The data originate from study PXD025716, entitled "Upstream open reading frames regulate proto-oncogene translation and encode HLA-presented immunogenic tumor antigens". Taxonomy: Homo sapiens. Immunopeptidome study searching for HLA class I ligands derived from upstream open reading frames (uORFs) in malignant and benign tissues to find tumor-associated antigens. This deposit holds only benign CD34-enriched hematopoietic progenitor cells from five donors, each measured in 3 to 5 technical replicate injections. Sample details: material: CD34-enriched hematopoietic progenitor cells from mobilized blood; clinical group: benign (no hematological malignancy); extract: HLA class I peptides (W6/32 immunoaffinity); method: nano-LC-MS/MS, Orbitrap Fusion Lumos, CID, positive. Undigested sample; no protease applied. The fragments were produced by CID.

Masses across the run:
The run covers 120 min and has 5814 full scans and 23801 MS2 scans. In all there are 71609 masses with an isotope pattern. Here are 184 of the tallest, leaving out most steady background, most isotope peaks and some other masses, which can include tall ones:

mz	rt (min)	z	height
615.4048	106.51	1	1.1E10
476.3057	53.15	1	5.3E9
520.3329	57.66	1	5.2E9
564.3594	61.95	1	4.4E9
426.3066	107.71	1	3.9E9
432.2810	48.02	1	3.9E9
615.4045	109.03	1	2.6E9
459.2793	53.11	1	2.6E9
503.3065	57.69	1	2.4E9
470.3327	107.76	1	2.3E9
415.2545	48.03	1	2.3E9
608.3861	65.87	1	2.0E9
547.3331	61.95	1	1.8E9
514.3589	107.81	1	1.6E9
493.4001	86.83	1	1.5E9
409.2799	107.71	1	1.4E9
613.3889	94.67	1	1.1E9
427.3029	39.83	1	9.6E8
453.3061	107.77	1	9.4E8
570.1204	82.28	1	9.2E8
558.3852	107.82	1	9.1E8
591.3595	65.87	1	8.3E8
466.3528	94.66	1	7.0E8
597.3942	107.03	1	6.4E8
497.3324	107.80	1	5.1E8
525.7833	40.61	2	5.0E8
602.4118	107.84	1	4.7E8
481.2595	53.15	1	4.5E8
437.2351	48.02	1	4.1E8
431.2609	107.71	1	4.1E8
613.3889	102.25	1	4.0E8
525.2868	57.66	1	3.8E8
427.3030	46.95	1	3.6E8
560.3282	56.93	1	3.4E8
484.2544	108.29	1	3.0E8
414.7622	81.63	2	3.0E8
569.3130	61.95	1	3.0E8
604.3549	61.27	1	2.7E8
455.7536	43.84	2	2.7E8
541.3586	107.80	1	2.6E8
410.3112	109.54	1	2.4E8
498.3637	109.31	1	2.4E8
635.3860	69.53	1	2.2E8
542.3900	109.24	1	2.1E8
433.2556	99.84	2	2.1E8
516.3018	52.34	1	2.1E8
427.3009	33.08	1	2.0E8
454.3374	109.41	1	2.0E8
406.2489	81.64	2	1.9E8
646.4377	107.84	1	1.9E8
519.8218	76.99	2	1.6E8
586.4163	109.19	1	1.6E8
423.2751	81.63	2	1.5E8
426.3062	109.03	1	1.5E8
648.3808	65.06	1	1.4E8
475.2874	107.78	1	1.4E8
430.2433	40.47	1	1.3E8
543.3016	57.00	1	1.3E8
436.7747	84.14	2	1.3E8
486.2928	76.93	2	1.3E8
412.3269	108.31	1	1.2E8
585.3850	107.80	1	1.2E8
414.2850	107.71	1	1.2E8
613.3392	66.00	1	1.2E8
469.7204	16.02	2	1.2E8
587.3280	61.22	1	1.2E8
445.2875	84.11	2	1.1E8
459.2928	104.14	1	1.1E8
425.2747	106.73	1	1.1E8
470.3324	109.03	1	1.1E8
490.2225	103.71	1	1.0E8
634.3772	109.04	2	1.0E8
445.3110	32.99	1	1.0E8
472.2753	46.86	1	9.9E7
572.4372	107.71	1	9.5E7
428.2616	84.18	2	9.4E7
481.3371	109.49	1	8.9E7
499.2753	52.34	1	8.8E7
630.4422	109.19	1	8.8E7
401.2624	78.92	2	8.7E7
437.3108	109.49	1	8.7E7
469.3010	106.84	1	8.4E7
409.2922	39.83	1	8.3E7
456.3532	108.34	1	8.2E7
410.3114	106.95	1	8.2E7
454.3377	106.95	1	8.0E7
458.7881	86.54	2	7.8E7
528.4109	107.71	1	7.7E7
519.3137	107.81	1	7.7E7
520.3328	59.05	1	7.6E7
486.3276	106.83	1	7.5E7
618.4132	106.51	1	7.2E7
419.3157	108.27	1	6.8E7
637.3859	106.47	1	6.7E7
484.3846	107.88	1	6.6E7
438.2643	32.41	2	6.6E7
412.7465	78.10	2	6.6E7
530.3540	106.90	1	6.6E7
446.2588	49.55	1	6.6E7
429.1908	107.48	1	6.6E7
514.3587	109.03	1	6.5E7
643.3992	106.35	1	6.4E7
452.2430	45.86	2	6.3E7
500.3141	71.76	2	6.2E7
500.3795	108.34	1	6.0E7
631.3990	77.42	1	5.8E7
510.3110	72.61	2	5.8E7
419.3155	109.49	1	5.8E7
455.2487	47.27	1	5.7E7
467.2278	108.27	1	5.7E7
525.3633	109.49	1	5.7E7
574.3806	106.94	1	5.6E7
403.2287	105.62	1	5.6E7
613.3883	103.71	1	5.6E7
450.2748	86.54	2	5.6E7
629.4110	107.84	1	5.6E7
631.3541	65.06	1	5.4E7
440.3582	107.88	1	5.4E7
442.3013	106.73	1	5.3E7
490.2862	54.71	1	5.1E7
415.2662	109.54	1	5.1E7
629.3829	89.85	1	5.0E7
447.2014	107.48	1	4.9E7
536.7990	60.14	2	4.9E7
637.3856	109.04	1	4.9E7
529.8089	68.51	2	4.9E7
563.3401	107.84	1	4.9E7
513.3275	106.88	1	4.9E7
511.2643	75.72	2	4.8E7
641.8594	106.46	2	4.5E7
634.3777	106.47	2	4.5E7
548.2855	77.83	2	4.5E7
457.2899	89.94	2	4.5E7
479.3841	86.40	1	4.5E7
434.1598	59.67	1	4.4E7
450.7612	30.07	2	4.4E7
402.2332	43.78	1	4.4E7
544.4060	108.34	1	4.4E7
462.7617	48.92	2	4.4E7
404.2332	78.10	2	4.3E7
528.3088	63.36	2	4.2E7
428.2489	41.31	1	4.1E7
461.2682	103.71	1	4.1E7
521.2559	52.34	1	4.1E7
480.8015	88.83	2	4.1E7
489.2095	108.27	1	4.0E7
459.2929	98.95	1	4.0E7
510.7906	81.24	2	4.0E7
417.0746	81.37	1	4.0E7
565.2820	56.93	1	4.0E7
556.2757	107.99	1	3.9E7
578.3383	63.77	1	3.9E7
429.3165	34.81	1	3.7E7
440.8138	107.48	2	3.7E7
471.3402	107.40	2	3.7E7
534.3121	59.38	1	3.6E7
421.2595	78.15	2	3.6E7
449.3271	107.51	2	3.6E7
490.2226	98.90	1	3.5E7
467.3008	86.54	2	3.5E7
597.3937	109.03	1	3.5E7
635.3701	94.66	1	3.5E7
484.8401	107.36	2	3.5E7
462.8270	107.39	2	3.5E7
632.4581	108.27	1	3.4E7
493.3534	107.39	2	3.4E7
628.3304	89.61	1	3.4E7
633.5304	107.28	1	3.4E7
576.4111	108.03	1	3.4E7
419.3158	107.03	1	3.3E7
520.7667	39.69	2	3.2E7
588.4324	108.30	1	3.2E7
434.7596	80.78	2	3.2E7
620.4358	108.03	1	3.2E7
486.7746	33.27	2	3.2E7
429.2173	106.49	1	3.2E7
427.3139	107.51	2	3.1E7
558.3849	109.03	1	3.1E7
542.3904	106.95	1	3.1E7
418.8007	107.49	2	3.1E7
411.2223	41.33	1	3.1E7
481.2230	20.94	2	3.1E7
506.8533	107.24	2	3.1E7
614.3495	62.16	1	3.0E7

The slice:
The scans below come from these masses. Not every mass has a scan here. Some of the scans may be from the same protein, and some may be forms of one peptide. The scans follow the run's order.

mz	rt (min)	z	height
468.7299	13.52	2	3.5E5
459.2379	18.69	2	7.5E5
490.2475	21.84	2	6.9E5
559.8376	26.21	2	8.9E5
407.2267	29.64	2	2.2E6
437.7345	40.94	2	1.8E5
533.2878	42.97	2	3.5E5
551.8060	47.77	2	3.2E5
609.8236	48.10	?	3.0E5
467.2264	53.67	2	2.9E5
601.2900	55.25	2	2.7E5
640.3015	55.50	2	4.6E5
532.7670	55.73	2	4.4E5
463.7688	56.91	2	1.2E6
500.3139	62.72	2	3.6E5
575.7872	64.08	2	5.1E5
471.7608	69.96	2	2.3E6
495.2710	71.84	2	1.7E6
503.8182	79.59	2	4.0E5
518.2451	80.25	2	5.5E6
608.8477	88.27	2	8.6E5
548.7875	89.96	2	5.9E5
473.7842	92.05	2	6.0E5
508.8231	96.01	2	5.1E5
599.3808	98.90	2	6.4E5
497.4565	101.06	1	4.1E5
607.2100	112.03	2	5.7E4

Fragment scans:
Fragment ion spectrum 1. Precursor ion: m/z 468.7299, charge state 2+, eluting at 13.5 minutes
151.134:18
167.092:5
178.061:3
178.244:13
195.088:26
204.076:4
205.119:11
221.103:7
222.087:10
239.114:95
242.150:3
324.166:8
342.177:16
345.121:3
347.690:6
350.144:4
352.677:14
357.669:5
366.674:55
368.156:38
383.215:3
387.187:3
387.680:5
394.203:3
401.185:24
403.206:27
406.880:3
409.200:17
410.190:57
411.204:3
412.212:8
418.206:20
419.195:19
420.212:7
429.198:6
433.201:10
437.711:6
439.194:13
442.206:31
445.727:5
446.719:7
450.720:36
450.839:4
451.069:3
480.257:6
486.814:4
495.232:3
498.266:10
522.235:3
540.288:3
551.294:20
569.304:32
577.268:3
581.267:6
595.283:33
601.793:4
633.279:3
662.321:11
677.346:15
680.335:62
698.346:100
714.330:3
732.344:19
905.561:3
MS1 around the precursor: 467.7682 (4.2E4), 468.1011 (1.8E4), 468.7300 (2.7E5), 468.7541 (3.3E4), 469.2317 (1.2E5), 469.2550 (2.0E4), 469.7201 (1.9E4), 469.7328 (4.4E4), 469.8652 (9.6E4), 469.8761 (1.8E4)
Interpreted peaks:
205.119  y2 +SV
342.177  y3 +H
498.266  y5 +GV
569.304  y6 +A
698.346  y7 +E
418.206  y8²⁺ +H
239.114  b2 +TH
368.156  b3 +E
439.194  b4 +A
595.283  b6 +GV
732.344  b7 +H
366.674  b7²⁺
410.190  b8²⁺ +S
324.166  y3-H2O
480.257  y5-H2O
551.294  y6-H2O
680.335  y7-H2O
409.200  y8-H2O²⁺
221.103  b2-H2O
350.144  b3-H2O
577.268  b6-H2O
714.330  b7-H2O
357.669  b7-H2O²⁺
401.185  b8-H2O²⁺
Peptide: THEAGVHSV
ID confidence: secure, 99%
Next best: -
Protein: Nuclear pore complex protein Nup88 (NUP88, Q99567)

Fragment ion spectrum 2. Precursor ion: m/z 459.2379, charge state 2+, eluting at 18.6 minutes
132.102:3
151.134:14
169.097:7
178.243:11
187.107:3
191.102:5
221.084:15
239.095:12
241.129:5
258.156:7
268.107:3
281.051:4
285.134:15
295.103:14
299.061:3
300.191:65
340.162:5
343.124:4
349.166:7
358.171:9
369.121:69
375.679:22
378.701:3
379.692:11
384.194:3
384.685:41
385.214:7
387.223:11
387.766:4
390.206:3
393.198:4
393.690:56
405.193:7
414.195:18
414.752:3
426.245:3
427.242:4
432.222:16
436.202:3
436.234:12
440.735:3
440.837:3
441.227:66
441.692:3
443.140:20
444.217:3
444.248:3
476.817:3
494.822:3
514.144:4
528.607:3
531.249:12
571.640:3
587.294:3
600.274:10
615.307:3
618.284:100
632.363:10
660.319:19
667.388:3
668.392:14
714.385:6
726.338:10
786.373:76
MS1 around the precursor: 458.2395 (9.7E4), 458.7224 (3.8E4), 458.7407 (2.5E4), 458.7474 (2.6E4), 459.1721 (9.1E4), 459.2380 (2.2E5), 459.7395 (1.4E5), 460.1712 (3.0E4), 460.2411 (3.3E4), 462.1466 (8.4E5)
Interpreted peaks:
132.102  y1 +L
300.191  y3 +PA
387.223  y4 +S
660.319  y7 +EGS
258.156  b2 +TR
444.217  b4 +EG
531.249  b5 +S
618.284  b6 +S
358.171  b7²⁺ +P
786.373  b8 +A
393.690  b8²⁺
241.129  b2-NH3
600.274  b6-H2O
349.166  b7-H2O²⁺
384.685  b8-H2O²⁺
169.097  int. PA
Peptide: TREGSSPAL
ID confidence: secure, 99%
Next best: -
Protein: Solute carrier family 12 member 9 (SLC12A9, Q9BXP2)

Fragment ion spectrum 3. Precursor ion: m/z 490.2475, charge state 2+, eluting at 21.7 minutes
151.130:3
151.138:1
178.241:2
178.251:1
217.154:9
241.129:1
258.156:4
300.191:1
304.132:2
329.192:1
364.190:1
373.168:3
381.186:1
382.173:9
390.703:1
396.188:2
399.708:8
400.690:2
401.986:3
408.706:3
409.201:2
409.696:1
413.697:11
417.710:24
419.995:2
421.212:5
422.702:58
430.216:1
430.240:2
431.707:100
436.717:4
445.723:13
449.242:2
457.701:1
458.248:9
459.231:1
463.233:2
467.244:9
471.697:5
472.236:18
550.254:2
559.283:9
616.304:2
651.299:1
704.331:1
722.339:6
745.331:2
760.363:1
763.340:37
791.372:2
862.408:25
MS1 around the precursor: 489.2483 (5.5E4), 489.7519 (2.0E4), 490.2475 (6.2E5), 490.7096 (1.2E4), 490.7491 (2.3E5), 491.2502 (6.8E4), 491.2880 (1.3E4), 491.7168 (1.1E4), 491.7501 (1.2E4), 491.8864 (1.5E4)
Interpreted peaks:
217.154  y2 +VV
364.190  y3 +M(ox)
421.212  y4 +G
550.254  y5 +E
651.299  y6 +T
722.339  y7 +A
258.156  b2 +TR
329.192  b3 +A
430.240  b4 +T
559.283  b5 +E
616.304  b6 +G
763.340  b7 +M(ox)
382.173  b7²⁺
862.408  b8 +V
431.707  b8²⁺
300.191  y3-CH4SO
704.331  y7-H2O
241.129  b2-NH3
745.331  b7-H2O
373.168  b7-H2O²⁺
422.702  b8-H2O²⁺
458.248  prec-CH4SO²⁺
304.132  int. GM(ox)V
Peptide: TRATEGM(ox)VV
ID confidence: secure, 99%
Next best: -
Protein: Proteasome subunit beta type-7 (PSMB7, Q99436)

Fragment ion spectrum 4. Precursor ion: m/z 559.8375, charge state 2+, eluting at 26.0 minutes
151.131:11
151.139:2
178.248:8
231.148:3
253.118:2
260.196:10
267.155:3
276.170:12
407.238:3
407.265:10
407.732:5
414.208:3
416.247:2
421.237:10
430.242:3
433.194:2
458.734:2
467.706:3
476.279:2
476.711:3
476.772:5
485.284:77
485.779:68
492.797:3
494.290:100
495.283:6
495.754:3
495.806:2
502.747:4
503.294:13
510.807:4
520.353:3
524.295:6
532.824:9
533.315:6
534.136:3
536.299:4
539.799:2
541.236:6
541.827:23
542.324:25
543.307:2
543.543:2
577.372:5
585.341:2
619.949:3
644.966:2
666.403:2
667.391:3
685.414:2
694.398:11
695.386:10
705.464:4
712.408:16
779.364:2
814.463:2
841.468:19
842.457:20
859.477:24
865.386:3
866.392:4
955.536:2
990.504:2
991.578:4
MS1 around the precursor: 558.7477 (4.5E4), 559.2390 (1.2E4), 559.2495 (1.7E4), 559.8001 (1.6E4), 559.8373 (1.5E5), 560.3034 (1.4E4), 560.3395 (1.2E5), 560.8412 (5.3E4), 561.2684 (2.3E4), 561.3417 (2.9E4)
Interpreted peaks:
260.196  y2 +KL
407.265  y3 +F
520.353  y4 +I
577.372  y5 +G
705.464  y6 +K
495.806  y8²⁺ +RE
414.208  b3 +QRE
712.408  b6 +KGI
859.477  b7 +F
430.242  b7²⁺
494.290  b8²⁺ +K
267.155  b2-H2O
524.295  b4-H2O
694.398  b6-H2O
695.386  b6-NH3
841.468  b7-H2O
842.457  b7-NH3
421.237  b7-H2O²⁺
485.284  b8-H2O²⁺
485.779  b8-NH3²⁺
276.170  int. FK
Peptide: QREKGIFKL
ID confidence: secure, 99%
Next best: -
Protein: ETS-related transcription factor Elf-1 (ELF1, P32519) (or a close relative)

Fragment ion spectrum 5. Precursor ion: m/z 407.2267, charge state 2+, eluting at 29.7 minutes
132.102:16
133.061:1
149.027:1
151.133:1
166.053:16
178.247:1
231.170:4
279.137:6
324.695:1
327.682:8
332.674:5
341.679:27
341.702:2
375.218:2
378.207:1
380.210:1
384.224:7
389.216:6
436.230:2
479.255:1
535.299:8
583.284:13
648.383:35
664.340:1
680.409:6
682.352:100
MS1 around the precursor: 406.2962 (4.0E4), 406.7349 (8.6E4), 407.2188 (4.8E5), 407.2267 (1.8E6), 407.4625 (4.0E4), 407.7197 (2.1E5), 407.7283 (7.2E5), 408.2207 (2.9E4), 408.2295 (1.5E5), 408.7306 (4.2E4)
Interpreted peaks:
132.102  y1 +L
231.170  y2 +V
583.284  b6
682.352  b7 +V
341.679  b7²⁺
664.340  b7-H2O
332.674  b7-H2O²⁺
Peptide: THSVSAVL
ID confidence: probable, 90%
Next best: -
Protein: Amyloid beta A4 precursor protein-binding family B member 1-interacting protein (APBB1IP, Q7Z5R6)

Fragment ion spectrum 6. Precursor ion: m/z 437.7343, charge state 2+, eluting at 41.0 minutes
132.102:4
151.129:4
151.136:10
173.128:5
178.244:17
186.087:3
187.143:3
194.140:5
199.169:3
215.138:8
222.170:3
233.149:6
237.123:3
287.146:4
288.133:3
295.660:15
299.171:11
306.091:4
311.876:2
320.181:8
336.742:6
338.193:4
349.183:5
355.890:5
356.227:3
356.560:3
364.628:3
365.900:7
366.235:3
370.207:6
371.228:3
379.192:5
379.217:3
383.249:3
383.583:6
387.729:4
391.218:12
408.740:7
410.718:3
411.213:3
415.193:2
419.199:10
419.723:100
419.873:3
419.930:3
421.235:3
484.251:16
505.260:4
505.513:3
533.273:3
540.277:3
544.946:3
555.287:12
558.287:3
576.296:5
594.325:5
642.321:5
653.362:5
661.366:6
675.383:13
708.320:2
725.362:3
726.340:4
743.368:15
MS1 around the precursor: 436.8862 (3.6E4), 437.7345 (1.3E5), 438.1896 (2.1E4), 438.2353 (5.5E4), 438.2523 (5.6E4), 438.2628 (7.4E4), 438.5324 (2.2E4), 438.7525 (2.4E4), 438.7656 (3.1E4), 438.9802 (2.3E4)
Interpreted peaks:
132.102  y1 +L
233.149  y2 +T
320.181  y3 +S
391.218  y4 +A
505.260  y5 +N
576.296  y6 +A
186.087  b2 +NA
299.171  b3 +I
370.207  b4 +A
484.251  b5 +N
555.287  b6 +A
642.321  b7 +S
743.368  b8 +T
215.138  y2-H2O
558.287  y6-H2O
725.362  b8-H2O
726.340  b8-NH3
Peptide: NAIANASTL
ID confidence: secure, 99%
Next best: -
Protein: U2 small nuclear ribonucleoprotein A' (SNRPA1, P09661)

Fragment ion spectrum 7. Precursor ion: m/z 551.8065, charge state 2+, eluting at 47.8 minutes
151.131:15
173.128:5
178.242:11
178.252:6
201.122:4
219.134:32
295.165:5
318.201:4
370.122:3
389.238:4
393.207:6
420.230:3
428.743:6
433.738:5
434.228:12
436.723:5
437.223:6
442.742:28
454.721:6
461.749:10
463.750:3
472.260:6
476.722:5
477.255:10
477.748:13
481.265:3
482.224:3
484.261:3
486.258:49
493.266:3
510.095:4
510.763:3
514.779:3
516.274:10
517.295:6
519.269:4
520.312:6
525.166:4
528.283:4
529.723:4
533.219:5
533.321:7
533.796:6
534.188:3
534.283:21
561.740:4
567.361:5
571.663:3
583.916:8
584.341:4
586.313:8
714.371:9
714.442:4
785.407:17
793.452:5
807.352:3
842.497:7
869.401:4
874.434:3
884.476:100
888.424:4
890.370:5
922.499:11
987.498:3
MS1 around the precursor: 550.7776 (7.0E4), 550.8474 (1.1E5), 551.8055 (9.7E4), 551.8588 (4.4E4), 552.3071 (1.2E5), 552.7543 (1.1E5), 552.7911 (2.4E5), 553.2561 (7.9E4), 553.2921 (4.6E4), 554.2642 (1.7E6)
Interpreted peaks:
219.134  y2 +SL
318.201  y3 +V
389.238  y4 +A
517.295  y5 +Q
586.313  b5
714.371  b6 +Q
785.407  b7 +A
393.207  b7²⁺
884.476  b8 +V
442.742  b8²⁺
486.258  b9²⁺ +S
201.122  y2-H2O
433.738  b8-H2O²⁺
434.228  b8-NH3²⁺
477.255  b9-H2O²⁺
477.748  b9-NH3²⁺
Peptide: MRANIQAVSL
ID confidence: secure, 99%
Next best: -
Protein: Charged multivesicular body protein 2a (CHMP2A, O43633)

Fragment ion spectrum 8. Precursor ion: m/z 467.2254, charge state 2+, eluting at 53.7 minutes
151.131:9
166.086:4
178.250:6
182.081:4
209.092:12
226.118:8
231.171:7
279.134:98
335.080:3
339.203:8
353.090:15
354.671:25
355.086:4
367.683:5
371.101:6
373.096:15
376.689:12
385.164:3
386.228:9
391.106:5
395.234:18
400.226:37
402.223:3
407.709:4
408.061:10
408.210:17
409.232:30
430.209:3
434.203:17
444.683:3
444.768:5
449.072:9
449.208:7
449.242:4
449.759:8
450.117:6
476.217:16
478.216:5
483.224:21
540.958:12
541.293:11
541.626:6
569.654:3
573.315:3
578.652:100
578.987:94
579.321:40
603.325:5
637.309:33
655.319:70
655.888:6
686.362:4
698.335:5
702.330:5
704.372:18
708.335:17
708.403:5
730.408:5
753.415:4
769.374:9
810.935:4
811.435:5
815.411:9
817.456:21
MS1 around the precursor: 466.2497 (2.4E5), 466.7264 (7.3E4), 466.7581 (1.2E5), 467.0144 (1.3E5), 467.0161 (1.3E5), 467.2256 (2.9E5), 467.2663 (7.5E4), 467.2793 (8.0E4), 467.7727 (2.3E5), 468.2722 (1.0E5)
Interpreted peaks:
182.081  y1 +Y
279.134  y2 +P
483.224  y4 +GF
708.335  y7 +PGA
226.118  b2 +QP
655.319  b7
209.092  b2-NH3
434.203  b5-NH3
637.309  b7-H2O
430.209  int. PGAGF
Peptide: QPPGAGFPY
ID confidence: probable, 95%
Next best: -
Protein: Sorting nexin-18 (SNX18, Q96RF0)

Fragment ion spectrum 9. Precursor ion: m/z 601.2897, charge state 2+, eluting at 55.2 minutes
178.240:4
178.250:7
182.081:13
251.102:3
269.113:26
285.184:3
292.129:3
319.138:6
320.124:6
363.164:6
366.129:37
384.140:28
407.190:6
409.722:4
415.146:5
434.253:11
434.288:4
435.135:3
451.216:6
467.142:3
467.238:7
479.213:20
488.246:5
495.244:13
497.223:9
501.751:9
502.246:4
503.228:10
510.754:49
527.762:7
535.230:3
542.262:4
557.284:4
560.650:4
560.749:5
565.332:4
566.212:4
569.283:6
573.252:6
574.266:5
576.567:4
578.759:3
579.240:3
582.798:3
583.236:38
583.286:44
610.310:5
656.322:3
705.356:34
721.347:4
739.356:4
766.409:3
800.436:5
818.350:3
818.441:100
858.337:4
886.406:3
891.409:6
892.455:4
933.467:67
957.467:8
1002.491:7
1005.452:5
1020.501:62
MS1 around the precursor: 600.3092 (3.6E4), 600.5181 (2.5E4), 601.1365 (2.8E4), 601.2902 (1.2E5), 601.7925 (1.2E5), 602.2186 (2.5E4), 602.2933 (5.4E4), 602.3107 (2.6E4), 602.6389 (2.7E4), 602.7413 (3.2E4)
Interpreted peaks:
182.081  y1 +Y
269.113  y2 +S
384.140  y3 +D
497.223  y4 +L
610.310  y5 +L
739.356  y6 +E
705.356  b6
818.441  b7 +L
409.722  b7²⁺
933.467  b8 +D
467.238  b8²⁺
1020.501  b9 +S
510.754  b9²⁺
251.102  y2-H2O
366.129  y3-H2O
479.213  y4-H2O
721.347  y6-H2O
574.266  b5-H2O
800.436  b7-H2O
1002.491  b9-H2O
501.751  b9-H2O²⁺
Peptide: HPVEELLDSY
ID confidence: secure, 99%
Next best: -
Protein: Phosphatidylinositol 4-phosphate 3-kinase C2 domain-containing subunit alpha (PIK3C2A, O00443)

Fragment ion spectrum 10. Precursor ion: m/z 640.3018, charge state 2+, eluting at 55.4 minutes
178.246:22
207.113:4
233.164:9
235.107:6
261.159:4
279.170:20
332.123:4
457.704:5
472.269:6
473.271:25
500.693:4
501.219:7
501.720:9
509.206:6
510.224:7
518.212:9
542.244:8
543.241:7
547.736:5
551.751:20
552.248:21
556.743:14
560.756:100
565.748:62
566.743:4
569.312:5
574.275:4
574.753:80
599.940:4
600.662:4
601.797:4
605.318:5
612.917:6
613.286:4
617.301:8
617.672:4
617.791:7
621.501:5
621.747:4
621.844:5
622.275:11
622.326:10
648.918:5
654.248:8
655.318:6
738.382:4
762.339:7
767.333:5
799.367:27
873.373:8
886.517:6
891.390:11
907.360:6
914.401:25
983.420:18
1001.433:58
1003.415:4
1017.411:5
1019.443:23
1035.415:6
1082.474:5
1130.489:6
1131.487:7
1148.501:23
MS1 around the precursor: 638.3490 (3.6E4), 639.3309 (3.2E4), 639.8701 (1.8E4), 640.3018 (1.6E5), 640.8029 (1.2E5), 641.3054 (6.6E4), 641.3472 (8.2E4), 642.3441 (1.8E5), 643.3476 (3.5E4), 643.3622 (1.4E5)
Interpreted peaks:
279.170  y2 +FL
762.339  y7
891.390  y8 +E
1019.443  y9 +Q
510.224  y9²⁺
261.159  b2 +FL
655.318  b5 +QEH
799.367  b7 +GS
914.401  b8 +D
457.704  b8²⁺
1001.433  b9 +S
501.219  b9²⁺
1148.501  b10 +F
574.753  b10²⁺
873.373  y8-H2O
983.420  b9-H2O
1130.489  b10-H2O
565.748  b10-H2O²⁺
233.164  a2
207.113  int. SF-CO
235.107  int. SF
1131.487  b10-H2O 13C
Peptide: FLQEHGSDSFL
ID confidence: secure, 99%
Next best: -
Protein: Peptidyl-prolyl cis-trans isomerase FKBP3 (FKBP3, Q00688)

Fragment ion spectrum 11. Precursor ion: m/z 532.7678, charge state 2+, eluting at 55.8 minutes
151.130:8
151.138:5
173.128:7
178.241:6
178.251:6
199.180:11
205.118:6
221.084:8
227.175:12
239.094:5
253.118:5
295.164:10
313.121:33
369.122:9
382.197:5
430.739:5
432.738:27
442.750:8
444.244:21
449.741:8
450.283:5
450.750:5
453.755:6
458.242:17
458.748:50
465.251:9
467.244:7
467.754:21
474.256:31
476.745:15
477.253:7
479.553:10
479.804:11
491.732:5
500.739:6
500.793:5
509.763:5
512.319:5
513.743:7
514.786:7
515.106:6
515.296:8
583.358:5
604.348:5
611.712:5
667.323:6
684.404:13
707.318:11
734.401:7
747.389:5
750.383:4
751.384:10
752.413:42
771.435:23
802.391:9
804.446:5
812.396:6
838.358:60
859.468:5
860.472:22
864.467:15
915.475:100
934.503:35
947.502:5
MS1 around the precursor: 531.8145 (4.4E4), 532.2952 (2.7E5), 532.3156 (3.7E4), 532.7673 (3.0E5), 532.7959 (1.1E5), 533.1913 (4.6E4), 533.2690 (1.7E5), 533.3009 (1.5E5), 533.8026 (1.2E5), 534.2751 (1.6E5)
Interpreted peaks:
313.121  y2 +YM
707.318  y6
838.358  y7 +M
227.175  b2 +IL
752.413  b7
915.475  b8 +Y
458.242  b8²⁺
734.401  b7-H2O
199.180  a2
Peptide: ILMGHSLYM
ID confidence: secure, 99%
Next best: -
Protein: Protein TALPID3 (KIAA0586, Q9BVV6)
Probable second peptide in the scan: RLLEATSYL, charge 2, m/z 533.30; its peaks: y2 295.164, y3 382.197, b4 512.319, b5 583.358, b6 684.404, b7 771.435, b8 934.503

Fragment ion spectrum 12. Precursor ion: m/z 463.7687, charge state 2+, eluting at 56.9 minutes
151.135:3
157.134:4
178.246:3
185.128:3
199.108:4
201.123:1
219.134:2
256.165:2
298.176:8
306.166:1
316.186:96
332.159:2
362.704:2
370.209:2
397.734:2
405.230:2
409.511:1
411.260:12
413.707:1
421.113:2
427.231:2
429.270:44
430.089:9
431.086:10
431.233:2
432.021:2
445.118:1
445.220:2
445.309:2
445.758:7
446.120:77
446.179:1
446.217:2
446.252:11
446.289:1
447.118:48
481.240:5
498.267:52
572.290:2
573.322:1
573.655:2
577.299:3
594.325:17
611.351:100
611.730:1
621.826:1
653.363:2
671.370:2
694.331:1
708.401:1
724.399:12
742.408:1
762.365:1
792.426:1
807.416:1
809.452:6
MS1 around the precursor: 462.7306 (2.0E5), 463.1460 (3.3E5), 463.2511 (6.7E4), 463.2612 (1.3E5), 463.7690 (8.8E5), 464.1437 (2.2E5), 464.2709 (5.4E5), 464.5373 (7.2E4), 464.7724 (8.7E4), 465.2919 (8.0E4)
Interpreted peaks:
219.134  y2 +TV
316.186  y3 +P
429.270  y4 +I
671.370  y6 +NQ
742.408  y7 +A
185.128  b2 +AL
256.165  b3 +A
370.209  b4 +N
498.267  b5 +Q
611.351  b6 +I
708.401  b7 +P
809.452  b8 +T
201.123  y2-H2O
298.176  y3-H2O
411.260  y4-H2O
653.363  y6-H2O
724.399  y7-H2O
481.240  b5-NH3
594.325  b6-NH3
792.426  b8-NH3
157.134  a2
199.108  int. PT
427.231  int. LANQ
Peptide: ALANQIPTV
ID confidence: secure, 99%
Next best: -
Protein: DNA mismatch repair protein Msh2 (MSH2, P43246)

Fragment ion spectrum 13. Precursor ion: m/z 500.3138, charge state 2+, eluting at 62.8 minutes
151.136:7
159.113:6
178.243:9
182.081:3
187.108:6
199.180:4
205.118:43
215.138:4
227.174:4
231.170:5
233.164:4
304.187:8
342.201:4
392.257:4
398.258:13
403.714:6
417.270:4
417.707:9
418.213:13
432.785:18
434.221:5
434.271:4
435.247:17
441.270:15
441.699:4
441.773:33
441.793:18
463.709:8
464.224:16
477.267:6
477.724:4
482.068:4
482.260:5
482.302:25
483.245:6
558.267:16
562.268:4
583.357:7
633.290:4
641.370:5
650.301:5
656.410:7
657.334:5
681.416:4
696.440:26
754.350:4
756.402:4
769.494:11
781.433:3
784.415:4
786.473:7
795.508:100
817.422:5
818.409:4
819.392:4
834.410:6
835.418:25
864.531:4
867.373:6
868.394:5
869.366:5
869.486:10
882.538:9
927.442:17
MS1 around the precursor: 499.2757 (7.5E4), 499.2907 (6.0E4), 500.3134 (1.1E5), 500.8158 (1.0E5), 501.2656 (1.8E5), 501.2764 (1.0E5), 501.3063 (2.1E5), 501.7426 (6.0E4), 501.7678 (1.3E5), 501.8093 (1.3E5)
Interpreted peaks:
205.118  y2 +SV
304.187  y3 +V
417.270  y4 +L
583.357  b5
696.440  b6 +L
795.508  b7 +V
398.258  b7²⁺
882.538  b8 +S
441.773  b8²⁺
187.108  y2-H2O
864.531  b8-H2O
Peptide: RLAELLVSV
ID confidence: secure, 99%
Next best: -
Protein: Chaperone Ric-8A (RIC8A, Q9NPQ8)

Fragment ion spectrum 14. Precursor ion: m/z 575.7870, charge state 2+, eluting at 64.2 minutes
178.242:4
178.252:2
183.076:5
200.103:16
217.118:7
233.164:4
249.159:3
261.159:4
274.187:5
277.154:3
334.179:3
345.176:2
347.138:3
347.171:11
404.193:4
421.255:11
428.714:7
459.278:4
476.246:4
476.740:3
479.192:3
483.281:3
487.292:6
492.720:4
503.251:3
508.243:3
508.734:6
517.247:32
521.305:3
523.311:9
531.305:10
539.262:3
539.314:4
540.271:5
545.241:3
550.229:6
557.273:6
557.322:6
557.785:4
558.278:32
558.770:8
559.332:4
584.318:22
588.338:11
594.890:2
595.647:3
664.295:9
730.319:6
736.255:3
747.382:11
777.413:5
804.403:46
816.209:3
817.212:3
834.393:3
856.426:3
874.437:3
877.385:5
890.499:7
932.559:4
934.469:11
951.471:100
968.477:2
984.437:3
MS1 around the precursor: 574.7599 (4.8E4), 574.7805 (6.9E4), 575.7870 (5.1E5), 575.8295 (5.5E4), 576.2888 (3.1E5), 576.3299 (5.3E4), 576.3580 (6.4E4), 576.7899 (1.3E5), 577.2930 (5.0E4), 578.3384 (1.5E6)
Interpreted peaks:
274.187  y2 +RV
421.255  y3 +F
584.318  y4 +Y
747.382  y5 +Y
804.403  y6 +G
951.471  y7 +F
540.271  y8²⁺ +Q
200.103  b2 +AQ
347.171  b3 +F
404.193  b4 +G
730.319  b6 +YY
877.385  b7 +F
517.247  b8²⁺ +R
183.076  b2-NH3
550.229  b5-NH3
508.243  b8-H2O²⁺
508.734  b8-NH3²⁺
Peptide: AQFGYYFRV
ID confidence: secure, 99%
Next best: -
Protein: DNA mismatch repair protein Msh2 (MSH2, P43246)

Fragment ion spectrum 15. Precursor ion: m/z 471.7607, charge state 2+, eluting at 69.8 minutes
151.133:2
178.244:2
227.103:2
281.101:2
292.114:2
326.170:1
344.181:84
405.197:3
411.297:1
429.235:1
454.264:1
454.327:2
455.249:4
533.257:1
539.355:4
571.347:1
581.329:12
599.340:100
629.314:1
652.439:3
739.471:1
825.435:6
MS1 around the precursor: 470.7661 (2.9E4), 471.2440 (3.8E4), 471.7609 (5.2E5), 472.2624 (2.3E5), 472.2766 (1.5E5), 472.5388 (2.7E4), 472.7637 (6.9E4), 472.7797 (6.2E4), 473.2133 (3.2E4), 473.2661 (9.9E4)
Interpreted peaks:
344.181  y3 +PEV
629.314  y6 +DGI
429.235  b4
599.340  b6 +GI
825.435  b8 +PE
326.170  y3-H2O
581.329  b6-H2O
571.347  a6
227.103  int. PE
Peptide: VTLDGIPEV
ID confidence: secure, 99%
Next best: -
Protein: ETS-related transcription factor Elf-1 (ELF1, P32519)
Probable second peptide in the scan: LLLAQLSDA, charge 2, m/z 472.28; its peaks: y3 292.114, y4 405.197, b4 411.297, y5 533.257, b5 539.355, b6 652.439, b7 739.471

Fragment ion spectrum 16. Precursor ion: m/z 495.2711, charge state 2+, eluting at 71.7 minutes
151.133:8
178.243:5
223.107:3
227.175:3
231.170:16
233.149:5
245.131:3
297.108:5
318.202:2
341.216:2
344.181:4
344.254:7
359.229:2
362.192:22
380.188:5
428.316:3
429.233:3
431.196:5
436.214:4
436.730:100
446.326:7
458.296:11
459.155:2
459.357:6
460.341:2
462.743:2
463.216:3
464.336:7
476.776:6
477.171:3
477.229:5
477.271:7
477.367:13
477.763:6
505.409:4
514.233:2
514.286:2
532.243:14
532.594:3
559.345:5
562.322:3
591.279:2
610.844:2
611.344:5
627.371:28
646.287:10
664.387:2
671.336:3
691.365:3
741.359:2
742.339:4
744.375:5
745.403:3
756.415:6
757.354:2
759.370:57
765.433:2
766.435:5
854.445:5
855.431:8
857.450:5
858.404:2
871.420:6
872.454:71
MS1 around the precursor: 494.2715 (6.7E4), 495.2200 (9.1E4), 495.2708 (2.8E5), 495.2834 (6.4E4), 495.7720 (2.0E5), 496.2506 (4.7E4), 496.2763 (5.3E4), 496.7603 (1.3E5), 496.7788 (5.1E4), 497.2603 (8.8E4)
Interpreted peaks:
231.170  y2 +LV
344.254  y3 +I
458.296  y4 +N
559.345  y5 +T
745.403  y7 +DA
245.131  b2 +IM
431.196  b4 +DA
532.243  b5 +T
646.287  b6 +N
759.370  b7 +I
872.454  b8 +L
514.233  b5-H2O
741.359  b7-H2O
742.339  b7-NH3
854.445  b8-H2O
855.431  b8-NH3
341.216  int. NIL
Peptide: IMDATNILV
ID confidence: secure, 99%
Next best: -
Protein: Signal transducer and activator of transcription 3 (STAT3, P40763)
Probable second peptide in the scan: ILSEALETL, charge 2, m/z 494.78; its peaks: b2 227.175, y2 233.149, y3 362.192, b5 514.286, b6 627.371, b7 756.415

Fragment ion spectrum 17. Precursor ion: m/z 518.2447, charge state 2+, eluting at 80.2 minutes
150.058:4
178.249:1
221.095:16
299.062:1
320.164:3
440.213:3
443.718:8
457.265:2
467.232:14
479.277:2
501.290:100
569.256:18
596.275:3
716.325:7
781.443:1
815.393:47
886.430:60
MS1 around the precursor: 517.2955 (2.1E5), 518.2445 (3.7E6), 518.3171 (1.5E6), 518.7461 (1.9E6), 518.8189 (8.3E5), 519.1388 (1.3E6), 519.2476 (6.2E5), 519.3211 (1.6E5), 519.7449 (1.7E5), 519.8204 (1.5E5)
Interpreted peaks:
150.058  y1 +M
221.095  y2 +A
320.164  y3 +V
467.232  y4 +F
596.275  y5 +E
440.213  b4
569.256  b5 +E
716.325  b6 +F
815.393  b7 +V
886.430  b8 +A
Peptide: DPNLEFVAM
ID confidence: secure, 99%
Next best: -
Protein: GTP-binding nuclear protein Ran (RAN, P62826)

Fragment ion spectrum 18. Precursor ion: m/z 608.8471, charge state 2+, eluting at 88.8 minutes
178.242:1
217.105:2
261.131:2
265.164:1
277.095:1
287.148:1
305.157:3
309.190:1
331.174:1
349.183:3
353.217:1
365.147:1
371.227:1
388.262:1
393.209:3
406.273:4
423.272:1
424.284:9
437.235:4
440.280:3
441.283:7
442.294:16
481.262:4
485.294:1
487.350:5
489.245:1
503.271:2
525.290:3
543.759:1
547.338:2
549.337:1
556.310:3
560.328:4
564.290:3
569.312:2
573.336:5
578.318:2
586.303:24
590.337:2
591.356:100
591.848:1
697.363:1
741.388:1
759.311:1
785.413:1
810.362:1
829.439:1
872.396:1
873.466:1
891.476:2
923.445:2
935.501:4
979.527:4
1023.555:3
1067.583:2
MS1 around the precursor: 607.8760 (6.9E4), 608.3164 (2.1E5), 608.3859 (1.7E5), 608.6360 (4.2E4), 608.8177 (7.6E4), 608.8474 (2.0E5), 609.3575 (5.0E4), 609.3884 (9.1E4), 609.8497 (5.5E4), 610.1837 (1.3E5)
Interpreted peaks: no assignments
Peptide: unidentified

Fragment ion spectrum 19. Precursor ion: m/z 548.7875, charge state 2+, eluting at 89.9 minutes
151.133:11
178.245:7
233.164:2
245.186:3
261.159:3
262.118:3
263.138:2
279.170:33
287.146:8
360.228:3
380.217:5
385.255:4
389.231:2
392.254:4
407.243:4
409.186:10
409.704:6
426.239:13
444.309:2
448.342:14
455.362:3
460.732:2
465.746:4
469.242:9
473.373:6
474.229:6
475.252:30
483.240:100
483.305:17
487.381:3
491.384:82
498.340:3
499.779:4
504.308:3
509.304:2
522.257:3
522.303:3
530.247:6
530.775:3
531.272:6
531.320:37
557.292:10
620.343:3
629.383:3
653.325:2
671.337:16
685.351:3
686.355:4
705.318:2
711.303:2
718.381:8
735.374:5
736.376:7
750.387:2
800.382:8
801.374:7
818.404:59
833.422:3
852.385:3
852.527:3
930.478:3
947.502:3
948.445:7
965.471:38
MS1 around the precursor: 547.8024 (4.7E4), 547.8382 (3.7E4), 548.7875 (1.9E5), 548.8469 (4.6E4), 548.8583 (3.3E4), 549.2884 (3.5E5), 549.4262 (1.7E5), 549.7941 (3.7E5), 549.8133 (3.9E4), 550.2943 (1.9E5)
Interpreted peaks:
279.170  y2 +FL
426.239  y3 +F
557.292  b5
671.337  b6 +N
818.404  b7 +F
965.471  b8 +F
261.159  y2-H2O
653.325  b6-H2O
801.374  b7-NH3
948.445  b8-NH3
409.186  int. NFF
Peptide: QLDTVNFFL
ID confidence: secure, 99%
Next best: -
Protein: Spatacsin (SPG11, Q96JI7)

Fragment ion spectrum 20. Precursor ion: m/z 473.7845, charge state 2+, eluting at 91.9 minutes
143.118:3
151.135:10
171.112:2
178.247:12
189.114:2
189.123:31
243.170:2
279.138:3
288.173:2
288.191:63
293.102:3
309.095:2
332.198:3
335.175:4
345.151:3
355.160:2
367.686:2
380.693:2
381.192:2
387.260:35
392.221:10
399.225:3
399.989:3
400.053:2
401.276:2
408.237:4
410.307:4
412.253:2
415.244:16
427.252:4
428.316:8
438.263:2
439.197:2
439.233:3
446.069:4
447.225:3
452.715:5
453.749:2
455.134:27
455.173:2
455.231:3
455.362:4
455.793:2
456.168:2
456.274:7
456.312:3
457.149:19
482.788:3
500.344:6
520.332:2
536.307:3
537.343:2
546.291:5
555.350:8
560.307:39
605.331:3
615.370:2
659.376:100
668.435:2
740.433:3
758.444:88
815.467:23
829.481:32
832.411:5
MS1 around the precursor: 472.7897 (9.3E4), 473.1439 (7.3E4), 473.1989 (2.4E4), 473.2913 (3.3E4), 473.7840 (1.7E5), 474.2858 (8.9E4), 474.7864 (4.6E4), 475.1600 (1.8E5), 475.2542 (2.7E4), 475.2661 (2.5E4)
Interpreted peaks:
189.123  y2 +GL
288.191  y3 +V
387.260  y4 +V
500.344  y5 +L
615.370  y6 +D
332.198  b3 +FIA
447.225  b4 +D
560.307  b5 +L
659.376  b6 +V
758.444  b7 +V
815.467  b8 +G
171.112  y2-H2O
740.433  b7-H2O
399.225  int. ADLV
427.252  int. DLVV
Peptide: FIADLVVGL
ID confidence: secure, 99%
Next best: -
Protein: Beta-enolase (ENO3, P13929) (or a close relative)

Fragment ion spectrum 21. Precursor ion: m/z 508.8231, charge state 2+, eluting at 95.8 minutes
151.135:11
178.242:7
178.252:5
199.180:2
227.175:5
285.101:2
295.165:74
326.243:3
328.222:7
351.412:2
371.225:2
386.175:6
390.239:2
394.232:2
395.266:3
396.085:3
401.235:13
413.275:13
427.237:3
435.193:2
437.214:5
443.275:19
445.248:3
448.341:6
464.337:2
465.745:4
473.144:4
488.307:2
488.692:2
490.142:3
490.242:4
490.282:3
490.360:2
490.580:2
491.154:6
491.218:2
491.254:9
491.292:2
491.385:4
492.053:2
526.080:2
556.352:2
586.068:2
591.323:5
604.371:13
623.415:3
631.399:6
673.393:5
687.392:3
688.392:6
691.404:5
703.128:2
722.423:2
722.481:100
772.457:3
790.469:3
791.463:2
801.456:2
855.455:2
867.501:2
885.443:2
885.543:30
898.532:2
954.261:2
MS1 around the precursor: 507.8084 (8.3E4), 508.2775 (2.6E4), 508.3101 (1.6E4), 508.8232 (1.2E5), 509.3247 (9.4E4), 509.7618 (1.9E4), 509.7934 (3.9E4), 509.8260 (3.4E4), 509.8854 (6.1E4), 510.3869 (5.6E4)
Interpreted peaks:
295.165  y2 +YL
394.232  y3 +V
604.371  y5 +PL
691.404  y6 +S
790.469  y7 +V
227.175  b2 +IL
326.243  b3 +V
413.275  b4 +S
623.415  b6 +PL
722.481  b7 +V
885.543  b8 +Y
673.393  y6-H2O
772.457  y7-H2O
395.266  b4-H2O
199.180  a2
Peptide: ILVSPLVYL
ID confidence: secure, 99%
Next best: -
Protein: Signal transducer and activator of transcription 3 (STAT3, P40763)

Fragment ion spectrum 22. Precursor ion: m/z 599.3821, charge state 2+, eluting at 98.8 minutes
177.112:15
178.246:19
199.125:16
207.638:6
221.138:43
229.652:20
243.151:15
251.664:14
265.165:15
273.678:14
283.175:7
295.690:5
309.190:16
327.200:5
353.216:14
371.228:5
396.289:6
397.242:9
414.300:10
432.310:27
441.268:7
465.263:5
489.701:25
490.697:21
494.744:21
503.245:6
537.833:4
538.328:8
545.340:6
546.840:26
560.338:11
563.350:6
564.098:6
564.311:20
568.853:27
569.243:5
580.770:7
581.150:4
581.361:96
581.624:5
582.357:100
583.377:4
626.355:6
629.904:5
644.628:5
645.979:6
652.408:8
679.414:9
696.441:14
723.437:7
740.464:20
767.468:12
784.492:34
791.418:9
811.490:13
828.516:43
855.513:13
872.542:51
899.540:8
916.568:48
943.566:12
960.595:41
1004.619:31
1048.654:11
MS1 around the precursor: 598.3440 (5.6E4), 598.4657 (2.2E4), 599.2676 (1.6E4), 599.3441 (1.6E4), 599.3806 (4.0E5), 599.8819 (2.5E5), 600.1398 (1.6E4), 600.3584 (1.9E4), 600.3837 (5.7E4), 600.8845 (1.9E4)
Interpreted peaks: no assignments
Peptide: none found

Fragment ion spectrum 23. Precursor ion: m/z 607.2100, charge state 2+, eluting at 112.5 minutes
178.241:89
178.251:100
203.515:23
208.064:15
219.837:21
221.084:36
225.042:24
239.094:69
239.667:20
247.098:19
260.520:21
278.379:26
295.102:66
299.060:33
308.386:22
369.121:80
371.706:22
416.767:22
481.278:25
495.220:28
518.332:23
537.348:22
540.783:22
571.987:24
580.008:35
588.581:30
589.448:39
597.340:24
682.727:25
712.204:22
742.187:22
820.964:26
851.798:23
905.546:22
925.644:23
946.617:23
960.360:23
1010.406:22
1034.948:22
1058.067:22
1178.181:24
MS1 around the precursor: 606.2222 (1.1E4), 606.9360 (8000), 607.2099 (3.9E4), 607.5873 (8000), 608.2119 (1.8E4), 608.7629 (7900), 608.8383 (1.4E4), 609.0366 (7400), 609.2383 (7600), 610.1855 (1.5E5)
Interpreted peaks: no assignments
Peptide: unidentified

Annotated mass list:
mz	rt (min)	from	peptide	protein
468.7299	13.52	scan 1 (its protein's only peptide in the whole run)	THEAGVHSV	NUP88 (rests on one peptide)
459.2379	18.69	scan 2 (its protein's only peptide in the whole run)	TREGSSPAL	SLC12A9 (rests on one peptide)
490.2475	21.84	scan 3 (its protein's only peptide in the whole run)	TRATEGM(ox)VV	PSMB7 (rests on one peptide)
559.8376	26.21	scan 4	QREKGIFKL	ELF1 (or a close relative)
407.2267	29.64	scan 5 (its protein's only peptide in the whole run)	THSVSAVL	APBB1IP (rests on one peptide)
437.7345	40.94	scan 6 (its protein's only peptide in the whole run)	NAIANASTL	SNRPA1 (rests on one peptide)
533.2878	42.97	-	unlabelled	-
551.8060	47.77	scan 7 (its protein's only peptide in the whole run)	MRANIQAVSL	CHMP2A (rests on one peptide)
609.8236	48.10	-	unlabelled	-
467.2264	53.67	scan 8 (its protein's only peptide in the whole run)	QPPGAGFPY	SNX18 (rests on one peptide)
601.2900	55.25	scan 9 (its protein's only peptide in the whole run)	HPVEELLDSY	PIK3C2A (rests on one peptide)
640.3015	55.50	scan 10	FLQEHGSDSFL	FKBP3
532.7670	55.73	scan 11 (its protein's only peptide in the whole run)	ILMGHSLYM	KIAA0586 (rests on one peptide)
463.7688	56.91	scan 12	ALANQIPTV	MSH2
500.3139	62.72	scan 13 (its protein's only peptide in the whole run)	RLAELLVSV	RIC8A (rests on one peptide)
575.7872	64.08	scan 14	AQFGYYFRV	MSH2
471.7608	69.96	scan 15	VTLDGIPEV	ELF1
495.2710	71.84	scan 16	IMDATNILV	STAT3
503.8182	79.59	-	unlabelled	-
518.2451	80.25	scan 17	DPNLEFVAM	RAN
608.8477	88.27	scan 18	unlabelled	-
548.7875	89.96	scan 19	QLDTVNFFL	SPG11
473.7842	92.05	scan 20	FIADLVVGL	ENO3 (or a close relative)
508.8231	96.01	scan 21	ILVSPLVYL	STAT3
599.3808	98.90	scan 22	unlabelled	-
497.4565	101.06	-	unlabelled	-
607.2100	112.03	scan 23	unlabelled	-

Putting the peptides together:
- Scans 4 and 15: 2 peptides of ETS-related transcription factor Elf-1 (ELF1, P32519). These scans cover residues 142-150 and 232-240 of its 619 residues. 1 of the peptides could also come from a close relative.
- Scans 12 and 14: 2 peptides of DNA mismatch repair protein Msh2 (MSH2, P43246). These scans cover residues 517-525 and 789-797 of its 934 residues.
- Scans 16 and 21: 2 peptides of Signal transducer and activator of transcription 3 (STAT3, P40763). These scans cover residues 659-673 of its 770 residues.